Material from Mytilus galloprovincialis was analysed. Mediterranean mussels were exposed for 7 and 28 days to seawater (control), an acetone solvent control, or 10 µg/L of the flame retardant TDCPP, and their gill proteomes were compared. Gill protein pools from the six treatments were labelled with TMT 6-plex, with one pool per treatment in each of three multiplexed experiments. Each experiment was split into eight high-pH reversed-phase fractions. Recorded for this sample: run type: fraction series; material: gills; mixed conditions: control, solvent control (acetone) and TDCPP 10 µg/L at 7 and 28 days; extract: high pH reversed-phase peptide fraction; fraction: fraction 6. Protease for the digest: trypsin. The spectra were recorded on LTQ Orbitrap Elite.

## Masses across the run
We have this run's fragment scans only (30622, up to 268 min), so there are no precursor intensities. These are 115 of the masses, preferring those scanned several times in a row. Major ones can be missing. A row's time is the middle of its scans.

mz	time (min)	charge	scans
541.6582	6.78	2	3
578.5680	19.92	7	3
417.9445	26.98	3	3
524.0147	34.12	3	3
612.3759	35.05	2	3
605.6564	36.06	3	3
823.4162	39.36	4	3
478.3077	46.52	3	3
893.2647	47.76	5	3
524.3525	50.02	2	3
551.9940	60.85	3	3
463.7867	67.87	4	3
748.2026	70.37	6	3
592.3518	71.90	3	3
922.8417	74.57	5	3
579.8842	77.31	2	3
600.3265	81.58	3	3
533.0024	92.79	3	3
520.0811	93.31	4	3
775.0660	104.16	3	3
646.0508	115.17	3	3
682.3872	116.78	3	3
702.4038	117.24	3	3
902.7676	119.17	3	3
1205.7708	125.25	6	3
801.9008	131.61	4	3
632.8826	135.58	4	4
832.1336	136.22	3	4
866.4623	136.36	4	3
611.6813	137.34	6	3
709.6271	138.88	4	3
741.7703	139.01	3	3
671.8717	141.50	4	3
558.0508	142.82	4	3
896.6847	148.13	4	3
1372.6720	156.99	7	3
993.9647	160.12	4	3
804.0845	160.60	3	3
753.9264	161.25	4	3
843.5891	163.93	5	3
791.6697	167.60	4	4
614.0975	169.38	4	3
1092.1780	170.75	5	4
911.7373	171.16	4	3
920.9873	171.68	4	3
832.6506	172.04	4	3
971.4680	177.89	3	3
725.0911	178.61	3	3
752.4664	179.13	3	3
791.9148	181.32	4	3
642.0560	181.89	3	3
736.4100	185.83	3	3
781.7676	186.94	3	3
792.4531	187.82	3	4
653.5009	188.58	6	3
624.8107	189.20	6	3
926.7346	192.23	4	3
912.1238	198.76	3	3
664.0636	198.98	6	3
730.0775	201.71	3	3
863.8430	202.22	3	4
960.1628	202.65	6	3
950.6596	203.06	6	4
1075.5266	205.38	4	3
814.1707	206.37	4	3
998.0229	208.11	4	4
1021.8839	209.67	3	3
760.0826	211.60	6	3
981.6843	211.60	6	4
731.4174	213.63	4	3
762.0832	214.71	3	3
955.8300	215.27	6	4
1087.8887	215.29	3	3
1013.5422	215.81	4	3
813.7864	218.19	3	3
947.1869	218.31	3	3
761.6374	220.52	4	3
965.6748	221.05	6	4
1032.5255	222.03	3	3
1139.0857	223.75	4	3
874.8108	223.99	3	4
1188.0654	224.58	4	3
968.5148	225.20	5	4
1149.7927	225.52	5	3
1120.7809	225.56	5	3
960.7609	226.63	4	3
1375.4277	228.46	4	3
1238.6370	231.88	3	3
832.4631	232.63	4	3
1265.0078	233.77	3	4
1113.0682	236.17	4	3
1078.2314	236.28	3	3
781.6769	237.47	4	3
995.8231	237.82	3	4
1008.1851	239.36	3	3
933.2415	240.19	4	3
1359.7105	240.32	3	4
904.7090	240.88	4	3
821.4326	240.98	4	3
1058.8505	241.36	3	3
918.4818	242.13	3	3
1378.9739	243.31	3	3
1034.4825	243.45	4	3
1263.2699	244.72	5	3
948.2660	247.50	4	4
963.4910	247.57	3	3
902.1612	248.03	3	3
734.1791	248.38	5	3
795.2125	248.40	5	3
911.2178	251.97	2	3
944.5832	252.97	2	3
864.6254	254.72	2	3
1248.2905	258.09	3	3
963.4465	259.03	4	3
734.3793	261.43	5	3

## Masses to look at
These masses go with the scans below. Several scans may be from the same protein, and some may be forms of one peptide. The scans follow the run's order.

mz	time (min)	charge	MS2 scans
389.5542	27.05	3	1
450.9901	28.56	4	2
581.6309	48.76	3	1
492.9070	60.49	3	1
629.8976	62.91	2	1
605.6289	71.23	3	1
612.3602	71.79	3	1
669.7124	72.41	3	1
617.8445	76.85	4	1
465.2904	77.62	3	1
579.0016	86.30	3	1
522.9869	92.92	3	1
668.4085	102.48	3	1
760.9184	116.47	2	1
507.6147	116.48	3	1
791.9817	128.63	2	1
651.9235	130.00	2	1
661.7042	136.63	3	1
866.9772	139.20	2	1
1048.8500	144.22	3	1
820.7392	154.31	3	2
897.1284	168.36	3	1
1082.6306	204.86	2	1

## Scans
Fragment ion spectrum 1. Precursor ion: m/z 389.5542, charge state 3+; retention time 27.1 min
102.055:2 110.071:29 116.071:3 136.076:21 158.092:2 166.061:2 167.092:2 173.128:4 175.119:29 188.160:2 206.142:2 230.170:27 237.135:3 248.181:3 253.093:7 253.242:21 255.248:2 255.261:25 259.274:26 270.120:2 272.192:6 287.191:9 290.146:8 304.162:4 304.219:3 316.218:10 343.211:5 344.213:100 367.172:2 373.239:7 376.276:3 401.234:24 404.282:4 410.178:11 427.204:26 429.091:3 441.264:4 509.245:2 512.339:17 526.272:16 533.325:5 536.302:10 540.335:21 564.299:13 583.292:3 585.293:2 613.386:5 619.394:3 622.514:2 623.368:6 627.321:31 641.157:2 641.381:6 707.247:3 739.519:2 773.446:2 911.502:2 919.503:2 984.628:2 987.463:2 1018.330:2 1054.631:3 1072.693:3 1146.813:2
Sequences that fit: {"[TMT6plex]-GGPVTVHDR": 0.99}
Fragment ions:
immonium H: 110.071
y(1)-17: 158.092
y(1): 175.119
cleaved tag: 230.170
internal VH: 237.135
internal HD: 253.093
b(1): 287.191
y(2): 290.146
a(2): 316.218
b(2): 344.213
y(3)-17: 410.178
y(3): 427.204
b(3): 441.264
y(4)-17: 509.245
a(4): 512.339
y(4): 526.272
b(4): 540.335
a(5): 613.386
b(5)-18: 623.368
y(5): 627.321
b(5): 641.381

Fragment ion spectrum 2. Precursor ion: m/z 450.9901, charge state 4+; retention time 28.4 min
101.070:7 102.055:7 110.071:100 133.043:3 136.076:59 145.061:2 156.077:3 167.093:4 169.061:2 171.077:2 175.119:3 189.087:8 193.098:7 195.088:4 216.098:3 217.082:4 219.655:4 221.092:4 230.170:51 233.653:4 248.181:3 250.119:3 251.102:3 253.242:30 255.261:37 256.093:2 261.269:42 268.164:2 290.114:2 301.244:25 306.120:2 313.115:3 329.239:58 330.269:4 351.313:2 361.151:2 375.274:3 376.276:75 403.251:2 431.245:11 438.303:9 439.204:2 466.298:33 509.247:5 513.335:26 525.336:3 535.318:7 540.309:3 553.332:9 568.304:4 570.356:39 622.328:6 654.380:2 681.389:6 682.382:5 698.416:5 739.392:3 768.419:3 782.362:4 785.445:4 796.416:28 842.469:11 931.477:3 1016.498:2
Sequences that fit: {"[TMT6plex]-VHSQ[Deamidated]GGYGSQGHK[TMT6plex]": 0.98}
Fragment ions:
immonium Q: 101.070
immonium H: 110.071
immonium Y: 136.076
internal GS: 145.061
internal GH-28: 167.093
internal SQ[Deamidated]-28: 189.087
internal GY-28: 193.098
internal GH: 195.088
internal SQ: 216.098
internal SQ[Deamidated]: 217.082
internal GY: 221.092
cleaved tag: 230.170
b(2)^2: 233.653
b(3)-18^2: 268.164
a(1): 301.244
b(1): 329.239
y(1): 376.276
a(2): 438.303
b(2): 466.298
y(2): 513.335
a(3): 525.336
b(3)-18: 535.318
b(3): 553.332
y(3): 570.356
y(4)-17: 681.389
y(4): 698.416
b(5): 739.392
y(5)-17: 768.419
y(5): 785.445
b(6): 796.416
y(6): 842.469
b(8): 1016.498

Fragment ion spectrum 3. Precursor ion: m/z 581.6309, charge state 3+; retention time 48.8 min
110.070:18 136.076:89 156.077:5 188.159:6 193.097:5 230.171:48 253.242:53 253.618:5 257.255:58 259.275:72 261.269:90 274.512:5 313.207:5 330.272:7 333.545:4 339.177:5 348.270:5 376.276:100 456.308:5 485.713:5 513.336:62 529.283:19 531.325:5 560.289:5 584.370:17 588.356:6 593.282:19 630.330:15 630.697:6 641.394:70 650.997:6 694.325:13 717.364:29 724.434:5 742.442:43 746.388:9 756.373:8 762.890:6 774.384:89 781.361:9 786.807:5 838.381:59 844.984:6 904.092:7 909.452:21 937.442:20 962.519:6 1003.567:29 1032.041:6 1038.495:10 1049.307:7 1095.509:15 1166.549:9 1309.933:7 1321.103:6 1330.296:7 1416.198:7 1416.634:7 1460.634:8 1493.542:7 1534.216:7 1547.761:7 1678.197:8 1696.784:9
Sequences that fit: {"[TMT6plex]-M[Oxidation]TDTSGYTGAHK[TMT6plex]": 0.99}
Fragment ions:
immonium H: 110.070
immonium Y: 136.076
cleaved tag: 230.171
y(1): 376.276
y(2): 513.336
b(3)-64: 529.283
y(3): 584.370
b(3): 593.282
b(4)-64: 630.330
y(4): 641.394
b(4): 694.325
b(5)-64: 717.364
y(5)-18: 724.434
y(5): 742.442
b(6)-64: 774.384
b(5): 781.361
b(6): 838.381
b(7)-64: 937.442
y(7): 962.519
b(8)-64: 1038.495
b(10)-64: 1166.549

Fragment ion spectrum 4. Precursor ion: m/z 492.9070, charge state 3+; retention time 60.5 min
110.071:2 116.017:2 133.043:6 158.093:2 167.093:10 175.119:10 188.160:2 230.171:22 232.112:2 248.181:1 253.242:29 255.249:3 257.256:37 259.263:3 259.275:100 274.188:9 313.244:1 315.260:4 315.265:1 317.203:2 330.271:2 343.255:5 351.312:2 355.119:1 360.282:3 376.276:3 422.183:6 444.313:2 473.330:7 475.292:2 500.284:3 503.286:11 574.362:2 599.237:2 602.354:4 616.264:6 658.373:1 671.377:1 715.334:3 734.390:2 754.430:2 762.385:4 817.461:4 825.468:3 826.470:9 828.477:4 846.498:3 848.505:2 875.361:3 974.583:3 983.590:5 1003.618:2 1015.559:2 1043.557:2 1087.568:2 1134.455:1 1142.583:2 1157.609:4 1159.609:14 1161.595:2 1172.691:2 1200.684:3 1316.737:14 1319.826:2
Sequences that fit: {"[TMT6plex]-LC[Carbamidomethyl]VC[Carbamidomethyl]VH[Carbamidomethyl]C[Carbamidomethyl]SR": 0.90}
Fragment ions:
immonium H: 110.071
immonium C(cam): 133.043
y(1)-17: 158.093
y(1): 175.119
cleaved tag: 230.171
a(1): 315.260
b(1): 343.255
y(3): 422.183
a(2): 475.292
b(2): 503.286
a(3): 574.362
y(4)-17: 599.237
b(3): 602.354
y(4): 616.264
y(5): 715.334
a(4): 734.390
b(4): 762.385
y(6): 875.361
y(8): 1134.455

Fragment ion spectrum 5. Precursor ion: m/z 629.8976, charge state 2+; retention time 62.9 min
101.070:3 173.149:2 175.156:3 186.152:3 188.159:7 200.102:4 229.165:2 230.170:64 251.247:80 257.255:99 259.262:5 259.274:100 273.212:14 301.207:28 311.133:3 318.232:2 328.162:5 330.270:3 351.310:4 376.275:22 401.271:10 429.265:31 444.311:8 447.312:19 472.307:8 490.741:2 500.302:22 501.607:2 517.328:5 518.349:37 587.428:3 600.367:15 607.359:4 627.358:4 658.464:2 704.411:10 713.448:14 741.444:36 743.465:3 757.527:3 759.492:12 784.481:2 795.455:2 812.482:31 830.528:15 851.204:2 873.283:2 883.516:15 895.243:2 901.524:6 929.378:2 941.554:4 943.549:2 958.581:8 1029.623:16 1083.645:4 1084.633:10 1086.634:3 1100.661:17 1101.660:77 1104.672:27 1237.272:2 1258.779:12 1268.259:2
Sequences that fit: {"[TMT6plex]-AQAQIAAK[TMT6plex]": 0.99}
Fragment ions:
immonium Q: 101.070
cleaved tag: 230.170
a(1): 273.212
b(1): 301.207
internal QAQ: 328.162
y(1): 376.275
a(2): 401.271
b(2): 429.265
y(2): 447.312
a(3): 472.307
b(3): 500.302
y(3): 518.349
a(5): 713.448
b(5): 741.444
y(5): 759.492
b(6)-17: 795.455
b(6): 812.482
y(6): 830.528
b(7): 883.516
y(7)-17: 941.554
y(7): 958.581
prec: 1258.779

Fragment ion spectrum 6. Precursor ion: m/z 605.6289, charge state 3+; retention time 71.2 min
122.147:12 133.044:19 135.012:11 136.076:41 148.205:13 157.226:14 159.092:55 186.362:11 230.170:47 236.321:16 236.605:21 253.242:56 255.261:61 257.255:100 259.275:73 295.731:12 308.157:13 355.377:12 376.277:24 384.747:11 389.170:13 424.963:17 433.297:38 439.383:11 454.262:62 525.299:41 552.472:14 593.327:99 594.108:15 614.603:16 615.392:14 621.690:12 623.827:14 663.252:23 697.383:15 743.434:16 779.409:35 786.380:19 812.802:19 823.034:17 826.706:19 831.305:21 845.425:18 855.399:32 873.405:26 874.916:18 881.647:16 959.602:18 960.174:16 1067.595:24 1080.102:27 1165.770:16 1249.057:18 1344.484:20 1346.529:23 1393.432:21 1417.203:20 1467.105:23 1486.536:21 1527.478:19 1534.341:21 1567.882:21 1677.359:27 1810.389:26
Sequences that fit: {"[TMT6plex]-SHAC[Carbamidomethyl]TSYWC[Carbamidomethyl]GK[TMT6plex]": 0.99}
Fragment ions:
immonium C(cam): 133.044
immonium Y: 136.076
immonium W: 159.092
cleaved tag: 230.170
y(1): 376.277
y(2): 433.297
b(2): 454.262
b(3): 525.299
y(3): 593.327
y(4): 779.409
b(5): 786.380
b(6)-18: 855.399
b(6): 873.405

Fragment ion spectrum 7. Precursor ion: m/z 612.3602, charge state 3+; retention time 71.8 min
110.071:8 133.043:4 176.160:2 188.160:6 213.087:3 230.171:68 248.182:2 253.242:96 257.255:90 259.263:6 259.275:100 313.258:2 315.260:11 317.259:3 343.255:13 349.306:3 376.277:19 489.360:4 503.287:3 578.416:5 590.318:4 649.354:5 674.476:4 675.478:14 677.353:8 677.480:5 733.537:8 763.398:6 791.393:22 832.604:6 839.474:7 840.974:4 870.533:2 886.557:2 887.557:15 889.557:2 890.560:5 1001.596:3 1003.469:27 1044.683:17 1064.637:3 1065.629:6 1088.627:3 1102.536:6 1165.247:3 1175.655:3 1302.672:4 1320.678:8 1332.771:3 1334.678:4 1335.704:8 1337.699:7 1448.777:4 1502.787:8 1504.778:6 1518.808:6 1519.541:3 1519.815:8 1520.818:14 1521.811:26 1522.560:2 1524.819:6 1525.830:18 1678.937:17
Sequences that fit: {"[TMT6plex]-IC[Carbamidomethyl]SSNPDVK[TMT6plex]K[TMT6plex]": 0.99}
Fragment ions:
immonium C(cam): 133.043
cleaved tag: 230.171
a(1): 315.260
b(1): 343.255
y(1): 376.277
b(2): 503.287
b(3): 590.318
a(4): 649.354
b(4): 677.353
y(2): 733.537
a(5): 763.398
b(5): 791.393
y(3): 832.604
b(7): 1003.469
y(5): 1044.683
b(8): 1102.536
y(8): 1332.771

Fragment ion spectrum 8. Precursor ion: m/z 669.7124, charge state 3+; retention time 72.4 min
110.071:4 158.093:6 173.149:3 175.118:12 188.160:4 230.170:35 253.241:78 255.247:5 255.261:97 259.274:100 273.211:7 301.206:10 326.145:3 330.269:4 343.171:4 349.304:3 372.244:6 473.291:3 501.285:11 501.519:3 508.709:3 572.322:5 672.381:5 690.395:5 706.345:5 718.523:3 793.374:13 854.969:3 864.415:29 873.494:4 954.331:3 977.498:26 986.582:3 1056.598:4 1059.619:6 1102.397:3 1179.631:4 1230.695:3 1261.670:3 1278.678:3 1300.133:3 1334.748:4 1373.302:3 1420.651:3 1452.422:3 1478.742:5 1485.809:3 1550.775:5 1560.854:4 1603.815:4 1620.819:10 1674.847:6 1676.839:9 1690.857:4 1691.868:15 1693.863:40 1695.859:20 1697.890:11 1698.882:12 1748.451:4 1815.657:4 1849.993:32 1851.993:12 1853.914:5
Sequences that fit: {"[TMT6plex]-AAEATK[TMT6plex]LASTSASNAR": 0.99}
Fragment ions:
y(1)-17: 158.093
y(1): 175.118
cleaved tag: 230.170
a(1): 273.211
b(1): 301.206
y(3)-17: 343.171
b(2): 372.244
a(3): 473.291
b(3): 501.285
b(4): 572.322
y(7): 706.345
y(8): 793.374
y(9): 864.415
y(10): 977.498
y(11): 1334.748

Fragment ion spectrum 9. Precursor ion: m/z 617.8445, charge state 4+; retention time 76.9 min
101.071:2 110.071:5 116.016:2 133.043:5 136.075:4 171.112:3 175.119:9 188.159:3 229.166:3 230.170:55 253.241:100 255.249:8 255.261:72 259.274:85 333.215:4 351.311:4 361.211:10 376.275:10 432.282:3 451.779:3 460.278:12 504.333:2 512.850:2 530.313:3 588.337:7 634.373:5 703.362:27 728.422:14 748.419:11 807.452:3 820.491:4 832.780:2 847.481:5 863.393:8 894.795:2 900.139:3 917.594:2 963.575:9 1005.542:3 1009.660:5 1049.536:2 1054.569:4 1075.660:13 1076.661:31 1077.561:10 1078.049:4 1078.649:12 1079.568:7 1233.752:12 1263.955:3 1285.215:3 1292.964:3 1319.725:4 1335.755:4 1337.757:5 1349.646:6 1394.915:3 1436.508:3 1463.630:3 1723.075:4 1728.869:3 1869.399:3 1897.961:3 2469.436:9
Sequences that fit: {"[TMT6plex]-MVQDC[Carbamidomethyl]IGK[TMT6plex]DTTTK[TMT6plex]QR": 0.90}
Fragment ions:
immonium Q: 101.071
immonium C(cam): 133.043
y(1): 175.119
cleaved tag: 230.170
a(1): 333.215
b(1): 361.211
a(2): 432.282
b(2): 460.278
b(3): 588.337
b(4): 703.362
b(5): 863.393
y(6): 963.575
y(14)^2: 1054.569

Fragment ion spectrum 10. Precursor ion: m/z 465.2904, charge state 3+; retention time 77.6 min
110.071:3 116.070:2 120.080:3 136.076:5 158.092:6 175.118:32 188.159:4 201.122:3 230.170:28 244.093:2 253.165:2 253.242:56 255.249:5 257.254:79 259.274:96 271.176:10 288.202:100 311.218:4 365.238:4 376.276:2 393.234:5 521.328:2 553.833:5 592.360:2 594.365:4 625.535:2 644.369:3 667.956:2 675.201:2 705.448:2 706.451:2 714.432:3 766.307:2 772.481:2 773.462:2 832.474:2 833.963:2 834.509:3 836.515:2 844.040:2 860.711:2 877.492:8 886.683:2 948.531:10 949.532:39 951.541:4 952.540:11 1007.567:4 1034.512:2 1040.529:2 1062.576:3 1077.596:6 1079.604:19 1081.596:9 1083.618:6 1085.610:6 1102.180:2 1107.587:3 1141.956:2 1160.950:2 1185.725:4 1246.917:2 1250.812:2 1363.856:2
Sequences that fit: {"[TMT6plex]-YK[TMT6plex]IQDIR": 0.95}
Fragment ions:
immonium Y: 136.076
y(1)-17: 158.092
y(1): 175.118
cleaved tag: 230.170
y(2)-17: 271.176
y(2): 288.202
a(1): 365.238
b(1): 393.234
b(5)^2: 553.833
y(5): 644.369
internal K[TMT6plex]IQD: 714.432

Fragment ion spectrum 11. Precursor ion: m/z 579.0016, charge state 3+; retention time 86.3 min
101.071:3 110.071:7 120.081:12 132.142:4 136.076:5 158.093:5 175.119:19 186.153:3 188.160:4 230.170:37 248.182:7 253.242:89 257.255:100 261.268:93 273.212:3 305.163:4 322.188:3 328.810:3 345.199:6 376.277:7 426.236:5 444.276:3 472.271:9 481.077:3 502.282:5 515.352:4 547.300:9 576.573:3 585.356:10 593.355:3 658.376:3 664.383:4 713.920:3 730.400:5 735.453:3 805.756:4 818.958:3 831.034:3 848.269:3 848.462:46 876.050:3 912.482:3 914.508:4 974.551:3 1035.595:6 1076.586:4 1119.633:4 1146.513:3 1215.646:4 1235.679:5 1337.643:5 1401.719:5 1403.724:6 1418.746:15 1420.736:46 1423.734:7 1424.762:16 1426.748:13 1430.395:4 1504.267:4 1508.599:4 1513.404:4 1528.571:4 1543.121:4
Sequences that fit: {"[TMT6plex]-DNAK[TMT6plex]PSLQTFR": 0.90}
Fragment ions:
immonium Q: 101.071
immonium F: 120.081
y(1)-17: 158.093
y(1): 175.119
cleaved tag: 230.170
y(2)-17: 305.163
y(2): 322.188
b(1): 345.199
b(4)^2: 444.276
a(3): 502.282
y(5): 664.383
y(7): 848.462

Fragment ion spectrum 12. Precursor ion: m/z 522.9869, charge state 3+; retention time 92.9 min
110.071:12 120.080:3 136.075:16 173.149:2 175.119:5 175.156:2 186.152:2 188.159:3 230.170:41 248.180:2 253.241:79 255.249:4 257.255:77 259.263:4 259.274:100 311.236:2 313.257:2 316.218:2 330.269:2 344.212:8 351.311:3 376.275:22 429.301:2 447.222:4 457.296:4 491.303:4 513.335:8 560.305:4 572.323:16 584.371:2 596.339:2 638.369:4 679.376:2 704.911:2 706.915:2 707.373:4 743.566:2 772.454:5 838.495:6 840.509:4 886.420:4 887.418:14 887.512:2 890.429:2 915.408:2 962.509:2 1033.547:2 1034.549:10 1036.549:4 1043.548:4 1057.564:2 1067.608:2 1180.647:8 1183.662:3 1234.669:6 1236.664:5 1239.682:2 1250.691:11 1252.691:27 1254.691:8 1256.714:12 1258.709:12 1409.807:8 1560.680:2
Sequences that fit: {"[TMT6plex]-NLDK[TMT6plex]FDK[TMT6plex]": 0.85}
Fragment ions:
immonium F: 120.080
cleaved tag: 230.170
a(1): 316.218
b(1): 344.212
y(1): 376.275
a(2): 429.301
b(2): 457.296
y(2): 491.303
b(3): 572.323
b(6)^2: 596.339
y(3): 638.369

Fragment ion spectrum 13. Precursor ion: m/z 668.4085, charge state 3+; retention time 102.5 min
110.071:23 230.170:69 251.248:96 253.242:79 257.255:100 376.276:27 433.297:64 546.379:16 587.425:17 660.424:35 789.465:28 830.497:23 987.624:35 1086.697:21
Sequences that fit: {"[TMT6plex]-K[TMT6plex]ALTDVQENIGK[TMT6plex]": 0.99}
Fragment ions:
cleaved tag: 230.170
y(1): 376.276
y(2): 433.297
y(3): 546.379
b(1): 587.425
y(4): 660.424
y(5): 789.465
b(5): 987.624
b(6): 1086.697

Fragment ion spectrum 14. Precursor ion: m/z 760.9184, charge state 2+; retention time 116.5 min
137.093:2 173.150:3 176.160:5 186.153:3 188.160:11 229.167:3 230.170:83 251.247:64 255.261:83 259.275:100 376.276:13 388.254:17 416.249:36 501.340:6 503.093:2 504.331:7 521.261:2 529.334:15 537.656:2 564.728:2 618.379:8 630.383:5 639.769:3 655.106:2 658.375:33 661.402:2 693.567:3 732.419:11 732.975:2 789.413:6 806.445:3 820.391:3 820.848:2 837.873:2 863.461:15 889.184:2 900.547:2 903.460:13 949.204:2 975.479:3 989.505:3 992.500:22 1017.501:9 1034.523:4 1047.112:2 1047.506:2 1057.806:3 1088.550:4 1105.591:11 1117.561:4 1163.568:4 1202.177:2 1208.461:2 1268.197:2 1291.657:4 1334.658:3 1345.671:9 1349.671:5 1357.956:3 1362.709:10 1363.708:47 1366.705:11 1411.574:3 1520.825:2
Sequences that fit: {"[TMT6plex]-WIEMNNQK[TMT6plex]": 0.99}
Fragment ions:
cleaved tag: 230.170
y(1): 376.276
a(1): 388.254
b(1): 416.249
a(2): 501.340
y(2): 504.331
b(2): 529.334
y(3): 618.379
a(3): 630.383
b(3): 658.375
y(4): 732.419
b(4): 789.413
y(5): 863.461
b(5): 903.460
y(6)-17: 975.479
a(6): 989.505
y(6): 992.500
b(6): 1017.501
y(7)-17: 1088.550
y(7): 1105.591
prec: 1520.825

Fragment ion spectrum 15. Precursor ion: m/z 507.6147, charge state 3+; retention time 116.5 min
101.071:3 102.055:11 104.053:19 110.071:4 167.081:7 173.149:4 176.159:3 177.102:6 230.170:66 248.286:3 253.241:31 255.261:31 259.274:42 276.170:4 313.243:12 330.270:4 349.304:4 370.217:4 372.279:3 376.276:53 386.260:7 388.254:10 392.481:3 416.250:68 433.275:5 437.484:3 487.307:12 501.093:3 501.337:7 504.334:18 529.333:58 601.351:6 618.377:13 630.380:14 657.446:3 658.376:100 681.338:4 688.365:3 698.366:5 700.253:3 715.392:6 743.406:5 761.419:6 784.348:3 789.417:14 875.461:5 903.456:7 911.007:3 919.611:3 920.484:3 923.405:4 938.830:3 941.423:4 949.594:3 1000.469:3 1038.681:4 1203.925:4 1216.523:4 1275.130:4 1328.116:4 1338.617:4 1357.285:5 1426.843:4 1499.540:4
The same neutral mass as scan 14, at another charge and at about the same time. The peaks in common include that scan's b(1), b(2), b(3), b(4), b(5), y(1), y(2) and y(3).
Sequences that fit: {"[TMT6plex]-WIEMNNQK[TMT6plex]": 0.99}
Fragment ions:
immonium Q: 101.071
immonium E: 102.055
immonium M: 104.053
cleaved tag: 230.170
y(1): 376.276
a(1): 388.254
b(1): 416.250
y(2)-17: 487.307
a(2): 501.337
y(2): 504.334
b(2): 529.333
y(3)-17: 601.351
y(3): 618.377
a(3): 630.380
b(3): 658.376
y(4)-17: 715.392
a(4): 761.419
b(4): 789.417
a(5): 875.461
b(5): 903.456
b(6)-17: 1000.469

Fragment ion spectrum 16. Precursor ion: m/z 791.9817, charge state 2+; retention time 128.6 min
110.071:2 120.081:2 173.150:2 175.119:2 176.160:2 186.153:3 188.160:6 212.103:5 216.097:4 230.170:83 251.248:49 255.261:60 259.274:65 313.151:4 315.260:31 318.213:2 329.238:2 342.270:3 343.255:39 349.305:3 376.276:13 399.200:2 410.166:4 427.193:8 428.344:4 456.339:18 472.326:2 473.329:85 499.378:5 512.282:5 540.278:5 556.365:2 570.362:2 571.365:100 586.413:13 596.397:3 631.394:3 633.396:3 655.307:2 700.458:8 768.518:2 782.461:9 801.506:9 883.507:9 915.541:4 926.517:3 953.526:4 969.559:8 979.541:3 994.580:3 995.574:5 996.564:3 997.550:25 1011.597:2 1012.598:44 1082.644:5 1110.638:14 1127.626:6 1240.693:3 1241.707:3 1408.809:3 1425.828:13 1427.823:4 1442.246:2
Sequences that fit: {"[TMT6plex]-ILDPNTNLPK[TMT6plex]": 0.99}
Fragment ions:
internal PN: 212.103
internal NT: 216.097
cleaved tag: 230.170
internal PNT: 313.151
a(1): 315.260
b(1): 343.255
y(1): 376.276
internal PNTN: 427.193
a(2): 428.344
b(2): 456.339
y(2): 473.329
internal PNTNL: 540.278
b(3): 571.365
y(3): 586.413
y(4): 700.458
b(5): 782.461
y(5): 801.506
b(6): 883.507
y(6): 915.541
a(7): 969.559
b(7)-18: 979.541
y(7)-18: 994.580
y(7)-17: 995.574
b(7): 997.550
y(7): 1012.598
a(8): 1082.644
b(8): 1110.638
y(8): 1127.626

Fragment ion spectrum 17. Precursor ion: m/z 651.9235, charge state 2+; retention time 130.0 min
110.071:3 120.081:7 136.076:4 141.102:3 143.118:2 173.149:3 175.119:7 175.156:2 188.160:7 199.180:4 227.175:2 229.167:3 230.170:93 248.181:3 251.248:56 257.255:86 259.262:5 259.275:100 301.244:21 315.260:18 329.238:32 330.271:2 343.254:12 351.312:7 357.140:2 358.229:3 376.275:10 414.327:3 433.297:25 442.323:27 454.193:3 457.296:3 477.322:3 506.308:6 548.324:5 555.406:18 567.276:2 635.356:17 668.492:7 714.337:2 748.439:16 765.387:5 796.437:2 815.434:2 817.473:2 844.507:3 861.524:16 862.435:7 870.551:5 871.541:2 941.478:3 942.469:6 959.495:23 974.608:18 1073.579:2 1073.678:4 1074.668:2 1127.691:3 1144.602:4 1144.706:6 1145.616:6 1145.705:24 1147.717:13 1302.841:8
Sequences that fit: {"[TMT6plex]-VILLSDGK[TMT6plex]": 0.99}
Fragment ions:
cleaved tag: 230.170
a(1): 301.244
b(1): 329.238
y(1): 376.275
a(2): 414.327
y(2): 433.297
b(2): 442.323
y(3): 548.324
b(3): 555.406
y(4): 635.356
b(4): 668.492
y(5): 748.439
y(6): 861.524
b(6): 870.551
y(7): 974.608
prec: 1302.841

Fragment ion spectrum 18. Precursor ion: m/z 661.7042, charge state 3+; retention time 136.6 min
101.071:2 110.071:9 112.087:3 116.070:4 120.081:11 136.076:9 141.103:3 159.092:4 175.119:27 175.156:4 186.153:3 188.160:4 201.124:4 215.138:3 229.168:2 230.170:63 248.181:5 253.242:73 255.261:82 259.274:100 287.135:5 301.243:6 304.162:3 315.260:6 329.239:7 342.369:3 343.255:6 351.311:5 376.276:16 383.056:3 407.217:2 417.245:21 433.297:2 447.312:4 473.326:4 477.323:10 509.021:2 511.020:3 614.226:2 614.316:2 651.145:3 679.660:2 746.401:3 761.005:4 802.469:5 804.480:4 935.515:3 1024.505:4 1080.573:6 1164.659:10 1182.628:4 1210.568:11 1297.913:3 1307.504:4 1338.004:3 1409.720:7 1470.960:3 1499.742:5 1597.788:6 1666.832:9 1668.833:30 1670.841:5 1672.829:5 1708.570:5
Sequences that fit: {"[TMT6plex]-VSK[TMT6plex]GEMFTLDIER": 0.90}
Fragment ions:
immonium R-17: 112.087
immonium F: 120.081
y(1): 175.119
cleaved tag: 230.170
y(2)-17: 287.135
a(1): 301.243
y(2): 304.162
b(1): 329.239
y(3): 417.245
y(6): 746.401
y(8): 1024.505
y(10): 1210.568

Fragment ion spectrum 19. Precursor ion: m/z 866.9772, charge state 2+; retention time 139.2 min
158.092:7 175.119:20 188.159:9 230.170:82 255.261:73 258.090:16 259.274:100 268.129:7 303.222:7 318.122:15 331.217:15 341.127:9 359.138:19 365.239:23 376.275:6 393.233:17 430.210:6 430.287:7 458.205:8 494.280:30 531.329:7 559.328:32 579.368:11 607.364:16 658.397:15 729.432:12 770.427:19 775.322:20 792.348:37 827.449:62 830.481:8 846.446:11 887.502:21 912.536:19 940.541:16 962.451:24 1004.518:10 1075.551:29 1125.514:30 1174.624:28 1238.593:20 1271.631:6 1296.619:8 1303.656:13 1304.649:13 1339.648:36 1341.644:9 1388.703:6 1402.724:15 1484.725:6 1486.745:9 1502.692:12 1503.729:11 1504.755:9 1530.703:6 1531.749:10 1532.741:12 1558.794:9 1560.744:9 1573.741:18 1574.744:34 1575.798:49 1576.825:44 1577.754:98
Sequences that fit: {"[TMT6plex]-TVEVATGPMSLVSGR": 0.99}
Fragment ions:
y(1)-17: 158.092
y(1): 175.119
cleaved tag: 230.170
a(1): 303.222
b(1): 331.217
b(2): 430.287
y(5): 531.329
b(3): 559.328
b(4): 658.397
b(5): 729.432
b(6): 830.481
y(8): 846.446
b(7): 887.502
y(10): 1004.518
y(11): 1075.551
y(12): 1174.624
y(13): 1303.656
y(13)+i: 1304.649
y(14): 1402.724

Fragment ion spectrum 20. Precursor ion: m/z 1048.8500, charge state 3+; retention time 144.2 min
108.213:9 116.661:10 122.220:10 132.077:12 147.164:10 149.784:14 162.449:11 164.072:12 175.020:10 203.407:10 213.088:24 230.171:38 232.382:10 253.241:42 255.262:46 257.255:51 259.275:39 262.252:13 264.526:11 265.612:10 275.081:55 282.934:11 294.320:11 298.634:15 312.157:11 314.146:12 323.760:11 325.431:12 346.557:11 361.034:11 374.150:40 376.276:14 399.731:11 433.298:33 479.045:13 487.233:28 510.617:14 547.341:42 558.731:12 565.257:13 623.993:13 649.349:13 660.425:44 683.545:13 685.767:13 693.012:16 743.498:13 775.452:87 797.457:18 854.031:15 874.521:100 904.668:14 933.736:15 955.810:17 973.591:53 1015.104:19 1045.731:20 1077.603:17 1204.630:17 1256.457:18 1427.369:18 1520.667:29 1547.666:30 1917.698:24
Sequences that fit: {"NC[Carbamidomethyl]VIWGNHSSTQYPDVNQAVVDLNGK[TMT6plex]": 0.90}
Fragment ions:
cleaved tag: 230.171
b(2): 275.081
internal PDV: 312.157
internal NQA: 314.146
b(3): 374.150
y(1): 376.276
y(2): 433.298
b(4): 487.233
y(3): 547.341
y(4): 660.425
y(5): 775.452
y(6): 874.521
y(7): 973.591
b(13): 1547.666

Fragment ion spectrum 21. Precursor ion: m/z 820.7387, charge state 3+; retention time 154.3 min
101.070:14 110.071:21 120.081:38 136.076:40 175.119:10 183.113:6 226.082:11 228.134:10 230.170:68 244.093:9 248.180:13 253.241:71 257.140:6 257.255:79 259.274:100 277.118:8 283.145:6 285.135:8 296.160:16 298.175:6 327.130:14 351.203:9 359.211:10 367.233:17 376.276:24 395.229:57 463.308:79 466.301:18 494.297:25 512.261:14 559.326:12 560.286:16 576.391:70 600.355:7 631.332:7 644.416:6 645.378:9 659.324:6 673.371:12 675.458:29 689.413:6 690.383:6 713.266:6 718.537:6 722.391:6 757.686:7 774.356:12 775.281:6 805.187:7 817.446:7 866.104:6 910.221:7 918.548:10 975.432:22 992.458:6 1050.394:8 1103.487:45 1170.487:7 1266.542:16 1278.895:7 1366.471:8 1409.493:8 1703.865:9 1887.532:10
Sequences that fit: {"INFHFDSNQYFENEVISK[TMT6plex]": 0.99}
Fragment ions:
immonium Q: 101.070
immonium H: 110.071
immonium F: 120.081
immonium Y: 136.076
b(2): 228.134
cleaved tag: 230.170
y(1): 376.276
y(2): 463.308
b(4): 512.261
y(3): 576.391
a(5): 631.332
b(5): 659.324
y(4): 675.458
b(6): 774.356
y(6): 918.548
b(8): 975.432
b(9): 1103.487
b(10): 1266.542

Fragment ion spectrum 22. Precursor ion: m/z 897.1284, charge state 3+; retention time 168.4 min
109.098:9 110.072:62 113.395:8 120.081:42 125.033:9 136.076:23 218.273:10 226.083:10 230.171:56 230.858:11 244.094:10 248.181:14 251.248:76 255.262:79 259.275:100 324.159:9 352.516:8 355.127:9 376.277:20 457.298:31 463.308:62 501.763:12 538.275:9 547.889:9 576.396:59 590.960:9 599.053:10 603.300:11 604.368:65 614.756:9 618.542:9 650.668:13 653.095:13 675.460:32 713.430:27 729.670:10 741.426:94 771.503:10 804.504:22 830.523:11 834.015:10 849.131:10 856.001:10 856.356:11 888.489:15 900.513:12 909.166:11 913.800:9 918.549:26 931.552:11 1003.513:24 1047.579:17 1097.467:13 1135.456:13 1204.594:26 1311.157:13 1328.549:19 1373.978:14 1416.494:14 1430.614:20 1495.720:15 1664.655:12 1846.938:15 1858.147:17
Relative to scan 21, the neutral mass is about 229.17 Da heavier. The peaks in common include scan 21's y(1), y(2), y(3), y(4) and y(6). Shifted by that mass: that scan's b(2) to 457.298, b(4) to 741.426, b(5) to 888.489, b(6) to 1003.513, b(8) to 1204.594.
Sequences that fit: {"[TMT6plex]-INFHFDSNQYFENEVISK[TMT6plex]": 0.99}
Fragment ions:
immonium H: 110.072
immonium F: 120.081
immonium Y: 136.076
internal EN-18: 226.083
cleaved tag: 230.171
internal EN: 244.094
y(1): 376.277
b(2): 457.298
y(2): 463.308
y(3): 576.396
b(3): 604.368
y(4): 675.460
a(4): 713.430
b(4): 741.426
y(5): 804.504
b(5): 888.489
y(6): 918.549
b(6): 1003.513
y(7): 1047.579
b(8): 1204.594
b(10): 1495.720

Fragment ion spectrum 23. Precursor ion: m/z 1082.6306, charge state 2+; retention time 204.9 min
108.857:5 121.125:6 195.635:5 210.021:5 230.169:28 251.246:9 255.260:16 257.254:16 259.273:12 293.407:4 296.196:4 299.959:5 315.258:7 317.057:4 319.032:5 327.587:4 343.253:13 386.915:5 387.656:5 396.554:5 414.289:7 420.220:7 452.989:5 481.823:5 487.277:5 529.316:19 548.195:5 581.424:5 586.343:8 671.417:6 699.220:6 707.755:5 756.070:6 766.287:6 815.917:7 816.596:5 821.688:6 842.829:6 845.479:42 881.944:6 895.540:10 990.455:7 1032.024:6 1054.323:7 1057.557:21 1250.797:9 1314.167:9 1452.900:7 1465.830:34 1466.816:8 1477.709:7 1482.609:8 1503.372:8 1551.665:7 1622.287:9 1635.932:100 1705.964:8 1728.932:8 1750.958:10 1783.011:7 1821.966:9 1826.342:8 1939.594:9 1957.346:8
Sequences that fit: {"[TMT6plex]-IAN[Deamidated]GLPVVIPDVNLVSSAR": 0.99}
Fragment ions:
cleaved tag: 230.169
internal PVV: 296.196
a(1): 315.258
b(1): 343.253
b(2): 414.289
y(4): 420.220
b(3): 529.316
b(4): 586.343
y(8): 845.479
b(7): 895.540
y(10): 1057.557
y(14): 1465.830
y(16): 1635.932
y(17): 1750.958

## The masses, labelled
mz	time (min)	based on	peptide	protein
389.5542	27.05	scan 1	[TMT6plex]-GGPVTVHDR	VWFA domain-containing protein (A0A8B6F364)
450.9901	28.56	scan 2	[TMT6plex]-VHSQ[Deamidated]GGYGSQGHK[TMT6plex]	phenylalanine--tRNA ligase (A0A8B6EBF2)
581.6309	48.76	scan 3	[TMT6plex]-M[Oxidation]TDTSGYTGAHK[TMT6plex]	Tubulin polymerization-promoting protein family member 3 (A0A8B6EIH5)
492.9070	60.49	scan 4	[TMT6plex]-LC[Carbamidomethyl]VC[Carbamidomethyl]VH[Carbamidomethyl]C[Carbamidomethyl]SR	Myticin A protein (A0A8B6EGG6)
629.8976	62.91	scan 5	[TMT6plex]-AQAQIAAK[TMT6plex]	Malate dehydrogenase (Q3S892)
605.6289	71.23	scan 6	[TMT6plex]-SHAC[Carbamidomethyl]TSYWC[Carbamidomethyl]GK[TMT6plex]	Myticin A protein (A0A8B6EGG6)
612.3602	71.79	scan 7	[TMT6plex]-IC[Carbamidomethyl]SSNPDVK[TMT6plex]K[TMT6plex]	Tubulin polymerization-promoting protein family member 3 (A0A8B6EIH5)
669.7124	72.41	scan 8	[TMT6plex]-AAEATK[TMT6plex]LASTSASNAR	Drebrin-like protein (A0A8B6H197)
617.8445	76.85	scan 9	[TMT6plex]-MVQDC[Carbamidomethyl]IGK[TMT6plex]DTTTK[TMT6plex]QR	Tubulin polymerization-promoting protein family member 3 (A0A8B6EIH5)
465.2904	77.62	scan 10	[TMT6plex]-YK[TMT6plex]IQDIR	phenylalanine--tRNA ligase (A0A8B6EBF2)
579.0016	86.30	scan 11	[TMT6plex]-DNAK[TMT6plex]PSLQTFR	Cilia- and flagella-associated protein 77 (A0A8B6F8W6)
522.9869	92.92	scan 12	[TMT6plex]-NLDK[TMT6plex]FDK[TMT6plex]	Transgelin (A0A8B6CWL2)
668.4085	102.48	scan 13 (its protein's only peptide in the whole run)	[TMT6plex]-K[TMT6plex]ALTDVQENIGK[TMT6plex]	C-type lectin domain-containing protein (A0A8B6CI18) (rests on one peptide)
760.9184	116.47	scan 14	[TMT6plex]-WIEMNNQK[TMT6plex]	phenylalanine--tRNA ligase (A0A8B6EBF2)
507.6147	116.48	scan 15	[TMT6plex]-WIEMNNQK[TMT6plex]	phenylalanine--tRNA ligase (A0A8B6EBF2)
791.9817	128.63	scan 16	[TMT6plex]-ILDPNTNLPK[TMT6plex]	Drebrin-like protein (A0A8B6H197)
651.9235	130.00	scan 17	[TMT6plex]-VILLSDGK[TMT6plex]	VWFA domain-containing protein (A0A8B6F364)
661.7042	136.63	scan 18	[TMT6plex]-VSK[TMT6plex]GEMFTLDIER	phenylalanine--tRNA ligase (A0A8B6EBF2)
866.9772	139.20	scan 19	[TMT6plex]-TVEVATGPMSLVSGR	VWFA domain-containing protein (A0A8B6F364)
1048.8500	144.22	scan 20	NC[Carbamidomethyl]VIWGNHSSTQYPDVNQAVVDLNGK[TMT6plex]	Malate dehydrogenase (Q3S892)
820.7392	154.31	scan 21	INFHFDSNQYFENEVISK[TMT6plex]	Template-activating factor I (A0A8B6HGW7)
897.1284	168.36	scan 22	[TMT6plex]-INFHFDSNQYFENEVISK[TMT6plex]	Template-activating factor I (A0A8B6HGW7)
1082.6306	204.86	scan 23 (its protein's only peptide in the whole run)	[TMT6plex]-IAN[Deamidated]GLPVVIPDVNLVSSAR	Hypoxia-inducible factor 1-alpha inhibitor (HIF hydroxylase) (A0A8B6HCC6) (rests on one peptide)

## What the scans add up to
- Scans 1, 17 and 19: 3 peptides of VWFA domain-containing protein (MGAL_10B045153, A0A8B6F364). These scans cover residues 326-340, 544-552 and 558-565 of its 874 residues.
- Scans 2, 10, 14, 15 and 18: 4 peptides of phenylalanine--tRNA ligase (MGAL_10B027960, A0A8B6EBF2). These scans cover residues 111-118, 169-181, 295-307 and 465-471 of its 496 residues.
- Scans 3, 7 and 9: 3 peptides of Tubulin polymerization-promoting protein family member 3 (MGAL_10B070910, A0A8B6EIH5). These scans cover residues 39-53, 110-119 and 131-142 of its 179 residues.
- Scans 4 and 6: 2 peptides of Myticin A protein (MGAL_10B094620, A0A8B6EGG6). These scans cover residues 22-32 and 52-60 of its 96 residues.
- Scans 5 and 20: 2 peptides of Malate dehydrogenase (MGAL_10B049307, Q3S892). These scans cover residues 163-170 and 180-205 of its 333 residues.
- Scans 8 and 16: 2 peptides of Drebrin-like protein (MGAL_10B017490, A0A8B6H197). These scans cover residues 69-78 and 278-293 of its 547 residues.